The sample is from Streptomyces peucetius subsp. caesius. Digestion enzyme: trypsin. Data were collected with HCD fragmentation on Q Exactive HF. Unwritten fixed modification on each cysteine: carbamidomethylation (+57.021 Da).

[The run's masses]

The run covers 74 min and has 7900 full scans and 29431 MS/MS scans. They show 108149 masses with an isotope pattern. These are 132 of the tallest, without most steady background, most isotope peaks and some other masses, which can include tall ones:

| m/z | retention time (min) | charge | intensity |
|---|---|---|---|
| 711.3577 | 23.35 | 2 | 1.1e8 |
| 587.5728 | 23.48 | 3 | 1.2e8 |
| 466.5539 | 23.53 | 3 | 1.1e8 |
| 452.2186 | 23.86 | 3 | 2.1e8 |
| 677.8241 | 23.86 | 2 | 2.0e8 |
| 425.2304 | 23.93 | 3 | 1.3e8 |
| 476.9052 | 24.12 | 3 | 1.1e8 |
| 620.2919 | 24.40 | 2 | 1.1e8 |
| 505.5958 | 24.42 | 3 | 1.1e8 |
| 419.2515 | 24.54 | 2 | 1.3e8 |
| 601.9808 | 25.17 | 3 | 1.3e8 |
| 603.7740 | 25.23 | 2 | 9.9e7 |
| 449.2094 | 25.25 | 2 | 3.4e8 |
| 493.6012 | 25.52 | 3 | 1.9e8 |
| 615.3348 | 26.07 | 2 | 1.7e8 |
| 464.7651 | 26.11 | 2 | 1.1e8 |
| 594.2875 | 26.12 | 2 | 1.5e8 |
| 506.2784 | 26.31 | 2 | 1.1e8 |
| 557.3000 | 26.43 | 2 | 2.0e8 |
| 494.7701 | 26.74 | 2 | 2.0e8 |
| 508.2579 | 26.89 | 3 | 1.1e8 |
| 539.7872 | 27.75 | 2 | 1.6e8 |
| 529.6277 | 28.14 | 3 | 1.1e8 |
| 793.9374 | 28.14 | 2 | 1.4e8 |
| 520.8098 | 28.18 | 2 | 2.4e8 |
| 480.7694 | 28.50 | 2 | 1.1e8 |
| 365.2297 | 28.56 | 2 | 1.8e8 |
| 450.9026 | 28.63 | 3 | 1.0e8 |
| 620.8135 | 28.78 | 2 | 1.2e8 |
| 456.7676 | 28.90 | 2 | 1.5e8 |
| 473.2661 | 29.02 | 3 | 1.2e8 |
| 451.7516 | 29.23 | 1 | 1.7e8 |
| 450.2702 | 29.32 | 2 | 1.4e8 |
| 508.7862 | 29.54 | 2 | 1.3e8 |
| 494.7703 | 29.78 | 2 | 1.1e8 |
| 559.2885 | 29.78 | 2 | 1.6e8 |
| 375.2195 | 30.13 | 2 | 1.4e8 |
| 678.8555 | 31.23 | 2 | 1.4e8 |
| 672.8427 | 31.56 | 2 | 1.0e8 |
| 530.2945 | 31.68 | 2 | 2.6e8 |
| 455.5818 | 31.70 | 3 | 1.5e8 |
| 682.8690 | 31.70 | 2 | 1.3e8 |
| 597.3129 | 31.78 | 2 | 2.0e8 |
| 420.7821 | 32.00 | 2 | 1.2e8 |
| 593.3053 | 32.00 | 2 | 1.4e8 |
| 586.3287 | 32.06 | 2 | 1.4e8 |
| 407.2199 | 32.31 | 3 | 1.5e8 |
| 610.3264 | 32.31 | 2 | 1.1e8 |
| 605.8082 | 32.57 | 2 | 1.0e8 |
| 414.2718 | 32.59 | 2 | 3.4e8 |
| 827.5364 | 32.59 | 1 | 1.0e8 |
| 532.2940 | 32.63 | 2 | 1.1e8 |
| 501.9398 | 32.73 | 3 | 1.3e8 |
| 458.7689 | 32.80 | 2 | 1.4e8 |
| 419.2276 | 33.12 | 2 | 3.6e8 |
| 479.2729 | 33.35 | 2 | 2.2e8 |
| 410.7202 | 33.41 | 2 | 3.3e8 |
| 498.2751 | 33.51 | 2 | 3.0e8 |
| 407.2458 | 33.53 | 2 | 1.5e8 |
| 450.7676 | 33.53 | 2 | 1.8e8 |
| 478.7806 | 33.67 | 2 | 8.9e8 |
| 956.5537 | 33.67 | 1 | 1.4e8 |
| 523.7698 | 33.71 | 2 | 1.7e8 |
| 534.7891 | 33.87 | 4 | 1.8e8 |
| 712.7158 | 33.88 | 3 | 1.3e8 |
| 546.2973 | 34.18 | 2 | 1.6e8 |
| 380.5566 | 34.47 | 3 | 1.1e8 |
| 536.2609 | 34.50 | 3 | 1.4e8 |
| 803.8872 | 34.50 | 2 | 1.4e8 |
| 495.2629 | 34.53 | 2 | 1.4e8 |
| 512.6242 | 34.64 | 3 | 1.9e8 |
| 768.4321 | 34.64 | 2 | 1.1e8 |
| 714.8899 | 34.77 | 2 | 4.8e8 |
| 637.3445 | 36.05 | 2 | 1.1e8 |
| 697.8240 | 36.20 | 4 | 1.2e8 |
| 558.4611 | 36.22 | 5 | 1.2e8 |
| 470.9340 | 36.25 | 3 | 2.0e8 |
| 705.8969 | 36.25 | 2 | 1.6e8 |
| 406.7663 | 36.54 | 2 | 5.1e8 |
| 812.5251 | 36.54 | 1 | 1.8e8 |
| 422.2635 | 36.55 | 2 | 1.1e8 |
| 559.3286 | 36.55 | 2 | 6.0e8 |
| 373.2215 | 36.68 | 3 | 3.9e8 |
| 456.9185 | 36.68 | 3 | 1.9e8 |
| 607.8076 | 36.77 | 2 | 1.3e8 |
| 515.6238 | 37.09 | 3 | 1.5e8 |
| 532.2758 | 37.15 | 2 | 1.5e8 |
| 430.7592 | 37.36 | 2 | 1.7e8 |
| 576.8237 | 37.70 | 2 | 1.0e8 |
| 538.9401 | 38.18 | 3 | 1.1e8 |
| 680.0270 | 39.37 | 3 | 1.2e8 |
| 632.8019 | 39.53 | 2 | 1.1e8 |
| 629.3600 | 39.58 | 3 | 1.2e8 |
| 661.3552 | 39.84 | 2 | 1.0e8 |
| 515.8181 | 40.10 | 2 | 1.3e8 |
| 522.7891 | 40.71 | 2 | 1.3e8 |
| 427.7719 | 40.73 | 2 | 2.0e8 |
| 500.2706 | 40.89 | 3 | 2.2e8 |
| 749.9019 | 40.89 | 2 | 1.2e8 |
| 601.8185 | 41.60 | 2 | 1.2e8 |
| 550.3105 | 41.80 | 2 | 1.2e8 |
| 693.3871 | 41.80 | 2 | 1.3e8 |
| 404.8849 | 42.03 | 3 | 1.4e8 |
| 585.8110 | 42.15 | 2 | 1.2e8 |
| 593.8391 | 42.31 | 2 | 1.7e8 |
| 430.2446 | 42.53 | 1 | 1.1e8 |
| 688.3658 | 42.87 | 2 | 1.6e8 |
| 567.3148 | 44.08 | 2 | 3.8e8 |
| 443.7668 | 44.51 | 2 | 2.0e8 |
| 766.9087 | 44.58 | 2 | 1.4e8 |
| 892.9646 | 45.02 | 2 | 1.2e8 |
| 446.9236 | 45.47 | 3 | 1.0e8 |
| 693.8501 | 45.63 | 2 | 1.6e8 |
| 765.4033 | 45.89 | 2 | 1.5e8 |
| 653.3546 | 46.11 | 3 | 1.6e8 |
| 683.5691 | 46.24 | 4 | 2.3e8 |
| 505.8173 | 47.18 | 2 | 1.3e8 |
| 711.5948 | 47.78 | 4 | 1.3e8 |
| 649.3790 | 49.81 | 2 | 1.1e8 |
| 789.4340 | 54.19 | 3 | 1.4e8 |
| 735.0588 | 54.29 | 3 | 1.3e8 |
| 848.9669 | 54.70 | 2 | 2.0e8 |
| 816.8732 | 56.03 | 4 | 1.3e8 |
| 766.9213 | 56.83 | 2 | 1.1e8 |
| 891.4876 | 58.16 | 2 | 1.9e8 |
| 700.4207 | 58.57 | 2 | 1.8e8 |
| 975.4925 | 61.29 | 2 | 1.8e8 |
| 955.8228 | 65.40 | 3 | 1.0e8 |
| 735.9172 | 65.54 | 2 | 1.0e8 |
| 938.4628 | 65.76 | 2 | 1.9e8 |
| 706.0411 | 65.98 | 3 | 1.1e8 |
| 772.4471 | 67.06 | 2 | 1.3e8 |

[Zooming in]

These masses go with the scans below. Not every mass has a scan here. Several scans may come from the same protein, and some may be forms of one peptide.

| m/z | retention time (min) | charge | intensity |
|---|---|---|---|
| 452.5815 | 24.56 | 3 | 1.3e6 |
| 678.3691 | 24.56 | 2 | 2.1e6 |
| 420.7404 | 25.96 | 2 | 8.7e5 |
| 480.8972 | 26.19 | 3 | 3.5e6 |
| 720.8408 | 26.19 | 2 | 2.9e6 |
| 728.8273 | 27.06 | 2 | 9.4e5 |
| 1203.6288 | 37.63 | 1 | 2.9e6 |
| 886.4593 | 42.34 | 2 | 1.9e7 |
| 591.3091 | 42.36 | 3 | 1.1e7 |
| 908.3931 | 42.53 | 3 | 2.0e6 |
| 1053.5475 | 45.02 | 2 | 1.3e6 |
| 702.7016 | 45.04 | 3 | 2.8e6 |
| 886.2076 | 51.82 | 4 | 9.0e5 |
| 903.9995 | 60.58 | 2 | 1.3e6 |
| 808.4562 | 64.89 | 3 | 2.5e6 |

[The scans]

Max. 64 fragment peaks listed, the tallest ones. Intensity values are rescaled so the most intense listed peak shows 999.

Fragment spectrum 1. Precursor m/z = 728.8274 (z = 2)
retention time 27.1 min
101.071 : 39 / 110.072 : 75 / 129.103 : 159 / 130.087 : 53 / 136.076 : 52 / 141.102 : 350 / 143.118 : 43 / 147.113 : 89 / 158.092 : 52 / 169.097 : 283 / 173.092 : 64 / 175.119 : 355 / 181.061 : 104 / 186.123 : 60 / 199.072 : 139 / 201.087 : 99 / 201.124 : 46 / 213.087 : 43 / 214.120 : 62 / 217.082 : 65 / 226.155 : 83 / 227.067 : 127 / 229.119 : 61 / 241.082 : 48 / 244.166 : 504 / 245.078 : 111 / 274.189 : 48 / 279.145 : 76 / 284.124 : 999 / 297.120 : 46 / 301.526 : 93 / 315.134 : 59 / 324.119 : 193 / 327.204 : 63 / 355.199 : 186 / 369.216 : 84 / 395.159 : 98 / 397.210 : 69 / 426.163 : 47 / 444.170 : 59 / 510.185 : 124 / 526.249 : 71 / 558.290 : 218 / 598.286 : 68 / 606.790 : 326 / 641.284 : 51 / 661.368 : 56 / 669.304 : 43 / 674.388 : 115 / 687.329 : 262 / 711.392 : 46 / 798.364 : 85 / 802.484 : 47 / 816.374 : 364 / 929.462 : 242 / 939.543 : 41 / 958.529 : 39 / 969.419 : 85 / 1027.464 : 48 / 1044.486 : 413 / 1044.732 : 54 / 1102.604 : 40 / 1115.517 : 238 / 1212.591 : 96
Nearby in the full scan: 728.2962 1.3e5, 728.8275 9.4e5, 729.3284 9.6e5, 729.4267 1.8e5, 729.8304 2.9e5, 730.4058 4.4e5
Candidate peptides:
- EDPADLEEGQEPK, probability 99%
Protein: Transcription termination/antitermination protein NusA (nusA, A0ABY6IFQ4)
Fragment annotation: 101.07: immonium Q | 129.10: y1-H2O | 130.09: y1-NH3 | 141.10: int PA-CO | 147.11: y1 | 169.10: int PA | 201.12: int DL-CO | 213.09: int DP | 217.08: a2 | 226.16: y2-H2O | 227.07: b2-H2O | 229.12: int DL | 244.17: y2 | 245.08: b2 | 284.12: int DPA | 324.12: b3-H2O | 355.20: y3-H2O | 395.16: b4-H2O | 397.21: int PADL | 510.19: b5-H2O | 526.25: int PADLE | 558.29: y5 | 598.29: y11-NH3++ | 606.79: y11++ | 641.28: b6 | 687.33: y6 | 798.36: y7-H2O | 816.37: y7 | 929.46: y8 | 1027.46: y9-NH3 | 1044.49: y9 | 1115.52: y10 | 1212.59: y11

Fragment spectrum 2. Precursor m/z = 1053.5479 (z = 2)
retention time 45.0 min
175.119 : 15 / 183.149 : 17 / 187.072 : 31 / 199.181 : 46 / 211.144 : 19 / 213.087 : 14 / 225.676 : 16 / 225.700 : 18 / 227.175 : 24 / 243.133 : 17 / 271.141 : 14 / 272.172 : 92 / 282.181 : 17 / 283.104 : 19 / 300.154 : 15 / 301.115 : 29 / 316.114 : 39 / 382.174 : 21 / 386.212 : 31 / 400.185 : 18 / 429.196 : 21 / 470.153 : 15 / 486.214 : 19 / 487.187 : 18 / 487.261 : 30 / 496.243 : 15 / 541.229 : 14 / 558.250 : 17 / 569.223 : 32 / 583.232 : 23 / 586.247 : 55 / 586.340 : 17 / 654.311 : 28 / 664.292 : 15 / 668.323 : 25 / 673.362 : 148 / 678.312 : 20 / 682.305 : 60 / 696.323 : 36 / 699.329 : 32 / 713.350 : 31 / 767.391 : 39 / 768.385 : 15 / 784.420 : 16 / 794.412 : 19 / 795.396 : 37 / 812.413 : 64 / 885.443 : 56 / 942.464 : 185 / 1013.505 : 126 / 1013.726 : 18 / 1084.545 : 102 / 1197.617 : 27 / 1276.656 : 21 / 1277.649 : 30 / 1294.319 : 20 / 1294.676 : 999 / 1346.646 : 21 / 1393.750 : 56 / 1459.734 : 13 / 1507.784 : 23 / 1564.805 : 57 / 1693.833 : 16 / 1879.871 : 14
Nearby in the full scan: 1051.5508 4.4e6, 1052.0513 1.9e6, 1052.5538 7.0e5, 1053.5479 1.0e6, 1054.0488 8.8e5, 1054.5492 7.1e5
Candidate peptides:
- LIGEEGNVPLAAGPDSVTNPR, probability 99%
Fragment annotation: 175.12: y1 | 183.15: int PL-CO | 187.07: int GE | 199.18: a2 | 211.14: int PL | 213.09: int PD | 227.18: b2 | 271.14: int GNV | 272.17: y2 | 282.18: int PLA | 283.10: int EGN-H2O | 300.15: int IGE | 301.12: int EGN | 316.11: int GEE | 386.21: y3 | 400.19: int EGNV | 429.20: int IGEE | 487.26: y4 | 586.34: y5 | 673.36: y6 | 696.32: b7-NH3 | 713.35: b7 | 784.42: a8 | 794.41: b8-H2O | 795.40: b8-NH3 | 812.41: b8 | 885.44: y8 | 942.46: y9 | 1013.51: y10 | 1084.55: y11 | 1197.62: y12 | 1276.66: y13-H2O | 1277.65: y13-NH3 | 1294.68: y13 | 1393.75: y14 | 1507.78: y15 | 1564.81: y16 | 1693.83: y17

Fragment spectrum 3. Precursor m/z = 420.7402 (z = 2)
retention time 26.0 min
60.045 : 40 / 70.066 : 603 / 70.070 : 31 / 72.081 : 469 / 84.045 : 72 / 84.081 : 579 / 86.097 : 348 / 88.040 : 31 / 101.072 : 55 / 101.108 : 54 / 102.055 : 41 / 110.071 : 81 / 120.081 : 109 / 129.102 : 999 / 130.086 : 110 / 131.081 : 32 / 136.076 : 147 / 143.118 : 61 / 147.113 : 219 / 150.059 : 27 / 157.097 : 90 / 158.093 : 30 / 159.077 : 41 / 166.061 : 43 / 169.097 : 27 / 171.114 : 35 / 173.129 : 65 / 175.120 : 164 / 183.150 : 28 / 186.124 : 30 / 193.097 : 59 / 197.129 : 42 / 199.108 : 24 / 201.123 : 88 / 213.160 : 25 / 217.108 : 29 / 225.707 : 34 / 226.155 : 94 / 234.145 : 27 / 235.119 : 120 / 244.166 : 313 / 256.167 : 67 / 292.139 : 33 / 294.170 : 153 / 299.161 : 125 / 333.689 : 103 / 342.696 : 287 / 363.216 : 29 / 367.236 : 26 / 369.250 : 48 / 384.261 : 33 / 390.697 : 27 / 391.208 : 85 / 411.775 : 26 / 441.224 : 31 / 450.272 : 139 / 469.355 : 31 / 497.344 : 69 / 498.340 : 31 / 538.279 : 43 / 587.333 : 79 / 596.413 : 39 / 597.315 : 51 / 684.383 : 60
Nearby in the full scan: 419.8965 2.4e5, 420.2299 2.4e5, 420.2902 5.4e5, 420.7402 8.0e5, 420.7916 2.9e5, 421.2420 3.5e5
Candidate peptides:
- GVPHGVFK, probability 45%
Fragment annotation: 70.07: immonium P | 72.08: immonium V | 84.08: immonium K-NH3 | 101.11: immonium K | 110.07: immonium H | 120.08: immonium F | 129.10: a2 | 130.09: y1-NH3 | 147.11: y1 | 157.10: b2 | 197.13: int VP | 226.16: a3 | 235.12: int PH | 292.14: int PHG | 294.17: y5++ | 342.70: y6++ | 363.22: a4 | 391.21: b4 | 441.22: int HGVF | 450.27: y4 | 538.28: int PHGVF | 587.33: y5 | 684.38: y6

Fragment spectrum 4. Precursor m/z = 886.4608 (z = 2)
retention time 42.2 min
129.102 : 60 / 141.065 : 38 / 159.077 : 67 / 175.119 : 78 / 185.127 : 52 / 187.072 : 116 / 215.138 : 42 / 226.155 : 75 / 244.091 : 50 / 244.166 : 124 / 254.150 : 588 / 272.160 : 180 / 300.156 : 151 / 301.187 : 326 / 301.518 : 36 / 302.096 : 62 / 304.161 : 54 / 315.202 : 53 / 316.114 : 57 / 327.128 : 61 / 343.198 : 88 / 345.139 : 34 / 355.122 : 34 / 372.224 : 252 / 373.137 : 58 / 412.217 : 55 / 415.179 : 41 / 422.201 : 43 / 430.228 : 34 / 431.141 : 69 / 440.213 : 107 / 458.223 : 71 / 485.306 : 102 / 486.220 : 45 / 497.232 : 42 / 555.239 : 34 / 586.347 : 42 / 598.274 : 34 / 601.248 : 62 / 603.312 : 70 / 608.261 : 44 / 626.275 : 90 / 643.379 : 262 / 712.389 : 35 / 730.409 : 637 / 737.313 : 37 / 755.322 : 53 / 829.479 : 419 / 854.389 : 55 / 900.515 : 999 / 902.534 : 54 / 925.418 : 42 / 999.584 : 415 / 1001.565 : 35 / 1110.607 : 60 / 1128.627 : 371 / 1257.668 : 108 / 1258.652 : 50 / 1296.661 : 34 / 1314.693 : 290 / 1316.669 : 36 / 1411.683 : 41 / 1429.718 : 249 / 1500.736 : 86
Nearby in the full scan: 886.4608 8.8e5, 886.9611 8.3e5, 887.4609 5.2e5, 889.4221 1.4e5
Candidate peptides:
- GTLADGEEVAVSGTLAGPK, probability 99%
Fragment annotation: 129.10: y1-H2O | 141.07: b2-H2O | 159.08: b2 | 185.13: int LA | 187.07: int AD | 215.14: int TL | 226.16: y2-H2O | 244.09: int ADG | 244.17: y2 | 254.15: b3-H2O | 272.16: b3 | 300.16: int LAD | 301.19: y3 | 302.10: int DGE | 315.20: a4 | 316.11: int GEE | 343.20: b4 | 372.22: y4 | 373.14: int ADGE | 430.23: a5 | 431.14: int DGEE | 440.21: b5-H2O | 458.22: b5 | 485.31: y5 | 497.23: b6-H2O | 626.28: b7-H2O | 643.38: y7 | 730.41: y8 | 755.32: b8-H2O | 829.48: y9 | 854.39: b9-H2O | 900.52: y10 | 925.42: b10-H2O | 999.58: y11 | 1110.61: y12-H2O | 1128.63: y12 | 1257.67: y13 | 1314.69: y14 | 1429.72: y15

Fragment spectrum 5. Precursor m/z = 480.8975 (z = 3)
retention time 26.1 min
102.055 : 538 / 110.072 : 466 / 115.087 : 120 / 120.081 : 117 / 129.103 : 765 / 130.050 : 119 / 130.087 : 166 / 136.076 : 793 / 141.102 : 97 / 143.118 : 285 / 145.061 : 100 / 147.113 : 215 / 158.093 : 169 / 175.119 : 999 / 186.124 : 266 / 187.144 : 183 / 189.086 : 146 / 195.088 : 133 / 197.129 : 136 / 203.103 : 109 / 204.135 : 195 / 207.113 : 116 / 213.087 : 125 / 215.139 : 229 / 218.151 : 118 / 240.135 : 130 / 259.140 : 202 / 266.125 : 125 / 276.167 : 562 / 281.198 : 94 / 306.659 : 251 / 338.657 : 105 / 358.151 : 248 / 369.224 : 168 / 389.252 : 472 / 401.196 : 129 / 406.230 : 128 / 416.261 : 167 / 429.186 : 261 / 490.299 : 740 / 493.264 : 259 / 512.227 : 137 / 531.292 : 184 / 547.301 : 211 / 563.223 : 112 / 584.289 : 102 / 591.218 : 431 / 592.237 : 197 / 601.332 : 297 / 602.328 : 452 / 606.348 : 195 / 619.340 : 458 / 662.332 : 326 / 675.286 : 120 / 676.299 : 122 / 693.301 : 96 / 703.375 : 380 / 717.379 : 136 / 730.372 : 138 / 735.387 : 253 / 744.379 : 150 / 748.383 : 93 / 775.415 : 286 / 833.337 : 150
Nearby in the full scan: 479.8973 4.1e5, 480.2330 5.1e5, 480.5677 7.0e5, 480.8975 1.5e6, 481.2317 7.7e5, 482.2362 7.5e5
Candidate peptides:
- YGHAYTEETLTR, probability 99%
Fragment annotation: 102.06: immonium E | 110.07: immonium H | 136.08: immonium Y | 158.09: y1-NH3 | 175.12: y1 | 186.12: y3-H2O++ | 187.14: int TL-CO | 195.09: int GH | 197.13: int TL-H2O | 215.14: int TL | 259.14: y2-NH3 | 266.13: int GHA | 276.17: y2 | 358.15: b3 | 389.25: y3 | 401.20: a4 | 429.19: b4 | 490.30: y4 | 601.33: y5-H2O | 619.34: y5 | 675.29: b6-H2O | 693.30: b6 | 730.37: y6-H2O | 748.38: y6

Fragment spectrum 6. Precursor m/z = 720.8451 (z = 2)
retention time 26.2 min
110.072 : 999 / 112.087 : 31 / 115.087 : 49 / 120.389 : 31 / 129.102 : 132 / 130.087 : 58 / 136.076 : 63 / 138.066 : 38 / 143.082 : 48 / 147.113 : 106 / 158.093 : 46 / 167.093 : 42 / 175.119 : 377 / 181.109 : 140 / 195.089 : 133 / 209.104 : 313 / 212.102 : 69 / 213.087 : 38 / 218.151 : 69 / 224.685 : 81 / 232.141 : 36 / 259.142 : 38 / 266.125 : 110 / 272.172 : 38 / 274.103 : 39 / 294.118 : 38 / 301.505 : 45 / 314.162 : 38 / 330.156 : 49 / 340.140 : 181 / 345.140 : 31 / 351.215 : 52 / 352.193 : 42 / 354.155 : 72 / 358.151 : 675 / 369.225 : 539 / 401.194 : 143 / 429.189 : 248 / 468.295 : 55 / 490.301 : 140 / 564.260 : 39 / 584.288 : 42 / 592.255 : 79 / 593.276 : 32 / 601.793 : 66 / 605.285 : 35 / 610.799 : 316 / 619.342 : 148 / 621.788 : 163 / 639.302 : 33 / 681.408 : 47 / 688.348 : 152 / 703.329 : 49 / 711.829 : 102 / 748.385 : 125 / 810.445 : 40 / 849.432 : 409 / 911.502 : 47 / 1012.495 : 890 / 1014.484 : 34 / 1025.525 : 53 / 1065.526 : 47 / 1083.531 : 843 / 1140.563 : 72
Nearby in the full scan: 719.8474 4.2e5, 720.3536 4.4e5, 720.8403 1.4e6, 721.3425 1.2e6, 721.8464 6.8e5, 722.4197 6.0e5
Same neutral mass as scan 5, at another charge and at about the same time. Recurring here: that scan's b3, b4, y1, y4, y5 and y6.
Candidate peptides:
- YGHAYTEETLTR, probability 99%
Fragment annotation: 110.07: immonium H | 112.09: immonium R-NH3 | 136.08: immonium Y | 158.09: y1-NH3 | 167.09: int GH-CO | 175.12: y1 | 181.11: int HA-CO | 195.09: int GH | 209.10: int HA | 259.14: y2-NH3 | 266.13: int GHA | 330.16: a3 | 340.14: b3-H2O | 358.15: b3 | 401.19: a4 | 429.19: b4 | 490.30: y4 | 564.26: a5 | 592.26: b5 | 601.79: y10-H2O++ | 610.80: y10++ | 619.34: y5 | 748.39: y6 | 849.43: y7 | 1012.50: y8 | 1065.53: y9-H2O | 1083.53: y9
Further peaks fit a co-eluting peptide: AASADNTENVVPPR, 2+, precursor 720.86. Ions: 143.08: b2 | 272.17: y2 | 369.23: y3 | 468.30: y4 | 681.41: y6 | 810.45: y7 | 1140.56: y10

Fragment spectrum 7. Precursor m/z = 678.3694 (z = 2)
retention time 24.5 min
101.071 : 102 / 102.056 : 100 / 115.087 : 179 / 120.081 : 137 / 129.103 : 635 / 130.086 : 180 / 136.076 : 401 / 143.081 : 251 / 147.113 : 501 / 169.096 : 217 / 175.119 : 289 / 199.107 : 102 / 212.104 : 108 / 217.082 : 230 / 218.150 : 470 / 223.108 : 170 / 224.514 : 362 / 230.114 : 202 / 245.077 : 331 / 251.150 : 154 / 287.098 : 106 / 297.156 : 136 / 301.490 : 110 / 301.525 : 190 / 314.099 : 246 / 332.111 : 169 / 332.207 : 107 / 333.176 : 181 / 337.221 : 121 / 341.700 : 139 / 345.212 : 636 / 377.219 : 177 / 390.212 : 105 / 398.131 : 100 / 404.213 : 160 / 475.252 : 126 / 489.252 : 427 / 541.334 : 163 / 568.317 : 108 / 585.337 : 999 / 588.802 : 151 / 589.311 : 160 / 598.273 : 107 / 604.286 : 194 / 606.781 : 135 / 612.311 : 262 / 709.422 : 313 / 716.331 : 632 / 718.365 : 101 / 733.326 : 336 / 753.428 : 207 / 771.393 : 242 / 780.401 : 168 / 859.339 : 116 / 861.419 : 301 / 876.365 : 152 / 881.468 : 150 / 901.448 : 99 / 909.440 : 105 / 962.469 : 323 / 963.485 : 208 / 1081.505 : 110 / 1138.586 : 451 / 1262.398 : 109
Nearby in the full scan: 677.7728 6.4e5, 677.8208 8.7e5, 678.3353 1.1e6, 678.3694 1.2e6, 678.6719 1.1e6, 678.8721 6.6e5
Candidate peptides:
- RVLTDPAQAADAK, probability 99%
Fragment annotation: 101.07: immonium Q | 129.10: y1-H2O | 130.09: y1-NH3 | 147.11: y1 | 218.15: y2 | 297.16: int PAQ | 333.18: y3 | 341.70: b6++ | 377.22: b7++ | 404.21: y4 | 475.25: y5 | 568.32: b5-NH3 | 585.34: b5 | 753.43: b7 | 771.39: y8 | 881.47: b8 | 1138.59: b11
Further peaks fit a co-eluting peptide: AASYTKEDWQR, 2+, precursor 677.82. Ions: 143.08: b2 | 175.12: y1 | 230.11: b3 | 604.29: y4 | 733.33: y5 | 861.42: y6 | 962.47: y7

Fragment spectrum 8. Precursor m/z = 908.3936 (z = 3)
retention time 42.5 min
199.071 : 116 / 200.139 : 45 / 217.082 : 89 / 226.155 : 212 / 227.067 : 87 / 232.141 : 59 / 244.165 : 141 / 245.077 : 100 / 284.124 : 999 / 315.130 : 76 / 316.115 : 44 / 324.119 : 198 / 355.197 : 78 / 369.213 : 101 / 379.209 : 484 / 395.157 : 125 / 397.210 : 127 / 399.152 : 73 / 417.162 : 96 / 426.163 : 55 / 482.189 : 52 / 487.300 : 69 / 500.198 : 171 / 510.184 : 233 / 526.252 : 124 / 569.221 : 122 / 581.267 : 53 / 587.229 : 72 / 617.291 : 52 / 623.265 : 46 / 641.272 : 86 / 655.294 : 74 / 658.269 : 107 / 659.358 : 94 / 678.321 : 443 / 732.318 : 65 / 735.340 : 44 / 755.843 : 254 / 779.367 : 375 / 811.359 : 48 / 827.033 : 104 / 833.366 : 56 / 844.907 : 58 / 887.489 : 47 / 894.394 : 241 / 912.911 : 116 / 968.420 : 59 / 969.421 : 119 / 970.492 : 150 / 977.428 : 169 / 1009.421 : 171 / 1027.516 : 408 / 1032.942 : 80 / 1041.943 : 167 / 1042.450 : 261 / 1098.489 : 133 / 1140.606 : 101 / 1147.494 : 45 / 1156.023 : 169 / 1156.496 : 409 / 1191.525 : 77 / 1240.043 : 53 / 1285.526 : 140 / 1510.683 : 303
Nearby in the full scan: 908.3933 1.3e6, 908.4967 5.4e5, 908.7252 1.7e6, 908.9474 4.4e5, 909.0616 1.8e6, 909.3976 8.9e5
Against scan 1, the neutral mass is about 1266.52 Da heavier. The peaks in common include that scan's b2 and b6. Moved by the same mass, divided by the ion's charge: that scan's y2 to 1510.68 (y13 here), y11++ to 1240.04 (y22++ here).
Candidate peptides:
- EDPADLEEGQEPKEFDDTPSDFGR, probability 99%
Protein: Transcription termination/antitermination protein NusA (nusA, A0ABY6IFQ4)
Fragment annotation: 217.08: a2 | 226.16: int PK | 227.07: b2-H2O | 232.14: y2 | 245.08: b2 | 284.12: int DPA | 315.13: int EGQ | 316.12: int EEG | 324.12: b3-H2O | 355.20: int EPK | 379.21: y3 | 395.16: b4-H2O | 397.21: int PADL | 399.15: int DPAD | 510.18: b5-H2O | 526.25: int PADLE | 581.27: y5 | 617.29: int PKEFD | 623.27: b6-H2O | 641.27: b6 | 655.29: int PADLEE | 678.32: y6 | 732.32: int PKEFDD | 755.84: y13++ | 779.37: y7 | 811.36: y14-H2O++ | 827.03: y22+++ | 894.39: y8 | 912.91: y16++ | 968.42: y17-H2O++ | 977.43: y17++ | 1009.42: y9 | 1032.94: y18-H2O++ | 1041.94: y18++ | 1042.45: y18++ iso1 | 1098.49: y19++ | 1147.49: y20-NH3++ | 1156.50: y10 | 1191.53: y21++ | 1240.04: y22++ | 1285.53: y11 | 1510.68: y13

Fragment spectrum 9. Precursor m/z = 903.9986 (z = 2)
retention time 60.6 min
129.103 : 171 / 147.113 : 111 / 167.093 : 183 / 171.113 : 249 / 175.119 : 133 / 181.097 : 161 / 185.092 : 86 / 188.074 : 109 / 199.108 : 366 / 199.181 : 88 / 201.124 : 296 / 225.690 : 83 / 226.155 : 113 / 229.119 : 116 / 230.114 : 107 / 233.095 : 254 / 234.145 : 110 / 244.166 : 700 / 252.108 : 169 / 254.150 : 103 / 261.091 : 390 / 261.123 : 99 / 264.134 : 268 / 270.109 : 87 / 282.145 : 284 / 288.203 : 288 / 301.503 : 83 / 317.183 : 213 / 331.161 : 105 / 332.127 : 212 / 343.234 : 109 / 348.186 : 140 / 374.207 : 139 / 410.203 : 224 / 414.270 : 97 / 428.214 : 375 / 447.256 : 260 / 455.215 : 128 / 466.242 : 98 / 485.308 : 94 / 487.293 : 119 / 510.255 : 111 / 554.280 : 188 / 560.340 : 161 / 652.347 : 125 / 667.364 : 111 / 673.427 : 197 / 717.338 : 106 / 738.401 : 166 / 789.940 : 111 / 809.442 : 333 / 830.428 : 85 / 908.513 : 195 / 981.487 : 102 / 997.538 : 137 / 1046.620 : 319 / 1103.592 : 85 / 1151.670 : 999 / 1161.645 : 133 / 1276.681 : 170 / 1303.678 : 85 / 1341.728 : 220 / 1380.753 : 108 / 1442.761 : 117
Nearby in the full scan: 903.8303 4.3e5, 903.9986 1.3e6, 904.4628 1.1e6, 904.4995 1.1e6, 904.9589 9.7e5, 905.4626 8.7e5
Candidate peptides:
- DLPTTQPDELVLAAVPK, probability 99%
Fragment annotation: 129.10: y1-H2O | 147.11: y1 | 201.12: a2 | 226.16: y2-H2O | 229.12: b2 | 244.17: y2 | 331.16: int TTQ | 343.23: y3 | 414.27: y4 | 428.21: int PTTQ | 455.22: int PDEL | 485.31: y5 | 510.26: b5-H2O | 554.28: int PDELV | 667.36: int PDELVL | 789.94: y15++ | 1151.67: y11
Further peaks fit a co-eluting peptide: MEASLDDPYILIVNSK, 2+, precursor 904.46. Ions: 234.15: y2 | 261.09: b2 | 332.13: b3 | 348.19: y3 | 447.26: y4 | 560.34: y5 | 673.43: y6 | 1046.62: y9 | 1161.65: y10 | 1276.68: y11

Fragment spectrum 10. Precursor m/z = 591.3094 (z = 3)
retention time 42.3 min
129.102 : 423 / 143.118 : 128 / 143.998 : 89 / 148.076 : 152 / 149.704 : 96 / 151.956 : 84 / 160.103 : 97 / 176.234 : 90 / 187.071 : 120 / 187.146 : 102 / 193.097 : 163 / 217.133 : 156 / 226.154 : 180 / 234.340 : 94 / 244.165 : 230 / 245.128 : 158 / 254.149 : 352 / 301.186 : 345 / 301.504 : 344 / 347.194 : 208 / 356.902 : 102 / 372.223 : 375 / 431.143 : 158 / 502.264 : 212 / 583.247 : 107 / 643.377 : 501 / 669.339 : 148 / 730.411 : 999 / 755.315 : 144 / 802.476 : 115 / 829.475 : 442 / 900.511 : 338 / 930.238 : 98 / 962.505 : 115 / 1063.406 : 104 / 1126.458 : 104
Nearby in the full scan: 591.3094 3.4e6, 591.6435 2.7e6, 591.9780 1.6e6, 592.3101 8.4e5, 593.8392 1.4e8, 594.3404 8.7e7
The same neutral mass as scan 4, at another charge and at about the same time. Shared peaks include that scan's y2, y3, y4, y7, y8, y9 and y10.
Candidate peptides:
- GTLADGEEVAVSGTLAGPK, probability 90%
Fragment annotation: 129.10: y1-H2O | 187.07: int AD | 226.15: y2-H2O | 244.17: y2 | 254.15: b3-H2O | 301.19: y3 | 372.22: y4 | 431.14: int DGEE | 643.38: y7 | 730.41: y8 | 755.32: b8-H2O | 829.48: y9 | 900.51: y10

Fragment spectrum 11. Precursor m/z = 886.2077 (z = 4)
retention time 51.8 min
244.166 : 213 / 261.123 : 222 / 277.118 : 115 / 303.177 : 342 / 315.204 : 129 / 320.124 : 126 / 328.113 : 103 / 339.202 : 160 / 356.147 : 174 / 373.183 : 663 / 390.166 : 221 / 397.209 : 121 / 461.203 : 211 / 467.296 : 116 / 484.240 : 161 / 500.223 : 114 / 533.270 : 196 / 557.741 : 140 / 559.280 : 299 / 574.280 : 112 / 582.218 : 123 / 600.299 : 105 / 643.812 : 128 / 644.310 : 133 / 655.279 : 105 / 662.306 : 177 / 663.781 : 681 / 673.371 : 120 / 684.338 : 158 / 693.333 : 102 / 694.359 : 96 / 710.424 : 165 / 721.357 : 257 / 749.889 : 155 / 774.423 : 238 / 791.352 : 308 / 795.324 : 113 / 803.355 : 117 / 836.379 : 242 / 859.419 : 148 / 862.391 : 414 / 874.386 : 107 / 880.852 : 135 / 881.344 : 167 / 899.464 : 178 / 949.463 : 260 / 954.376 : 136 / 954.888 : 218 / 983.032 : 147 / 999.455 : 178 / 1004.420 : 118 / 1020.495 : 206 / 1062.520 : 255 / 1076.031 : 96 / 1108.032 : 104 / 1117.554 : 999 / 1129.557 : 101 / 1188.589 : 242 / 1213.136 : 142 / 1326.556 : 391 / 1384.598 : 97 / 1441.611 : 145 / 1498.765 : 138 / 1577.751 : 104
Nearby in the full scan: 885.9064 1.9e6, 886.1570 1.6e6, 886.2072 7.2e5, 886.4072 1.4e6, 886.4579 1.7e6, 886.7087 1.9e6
Candidate peptides:
- RTDPATGTVYHSVIKPLGAPYEAPALDFSGDAPK, probability 99%
Fragment annotation: 244.17: y2 | 261.12: int PY | 315.20: y3 | 339.20: int PLGA | 373.18: b3 | 390.17: int PYE | 397.21: int PALD | 461.20: int APYE | 559.28: y11++ | 574.28: y6 | 600.30: b11++ | 643.81: b12++ | 644.31: b12++ iso1 | 684.34: b13-H2O++ | 721.36: y7 | 749.89: b14++ | 836.38: y8 | 899.46: b9 | 949.46: y9 | 983.03: b19++ | 1020.50: y10 | 1062.52: b10 | 1117.55: y11 | 1188.59: y12 | 1213.14: b23++ | 1498.77: b14 | 1577.75: y15
Further peaks fit a co-eluting peptide: KM(+15.99)GINLTPEEKFEVFGDFDPDDHAEETEQR, 4+, precursor 885.66. Ions: 303.18: y2 | 533.27: y4 | 662.31: y5 | 673.37: b6 | 774.42: b7 | 791.35: y6 | 862.39: y7 | 999.46: y8 | 1129.56: b10 | 1326.56: y11

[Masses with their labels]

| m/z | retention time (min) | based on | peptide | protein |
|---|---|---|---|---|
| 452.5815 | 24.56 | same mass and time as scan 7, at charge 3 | RVLTDPAQAADAK | - |
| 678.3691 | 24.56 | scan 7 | RVLTDPAQAADAK | - |
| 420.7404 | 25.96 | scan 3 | GVPHGVFK (only a guess) | - |
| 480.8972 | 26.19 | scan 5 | YGHAYTEETLTR | - |
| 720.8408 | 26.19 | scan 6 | YGHAYTEETLTR | - |
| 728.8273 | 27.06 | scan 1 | EDPADLEEGQEPK | nusA |
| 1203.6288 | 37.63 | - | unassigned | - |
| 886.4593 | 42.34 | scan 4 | GTLADGEEVAVSGTLAGPK | - |
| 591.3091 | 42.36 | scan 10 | GTLADGEEVAVSGTLAGPK | - |
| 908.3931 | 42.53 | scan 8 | EDPADLEEGQEPKEFDDTPSDFGR | nusA |
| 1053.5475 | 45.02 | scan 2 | LIGEEGNVPLAAGPDSVTNPR | - |
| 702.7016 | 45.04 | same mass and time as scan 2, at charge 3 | LIGEEGNVPLAAGPDSVTNPR | - |
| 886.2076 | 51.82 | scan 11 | RTDPATGTVYHSVIKPLGAPYEAPALDFSGDAPK | - |
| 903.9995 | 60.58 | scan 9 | DLPTTQPDELVLAAVPK | - |
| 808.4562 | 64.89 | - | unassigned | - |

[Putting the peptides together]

- Scans 1 and 8: 2 peptides of Transcription termination/antitermination protein NusA (nusA, A0ABY6IFQ4). These scans cover residues 61-84 of its 331 residues.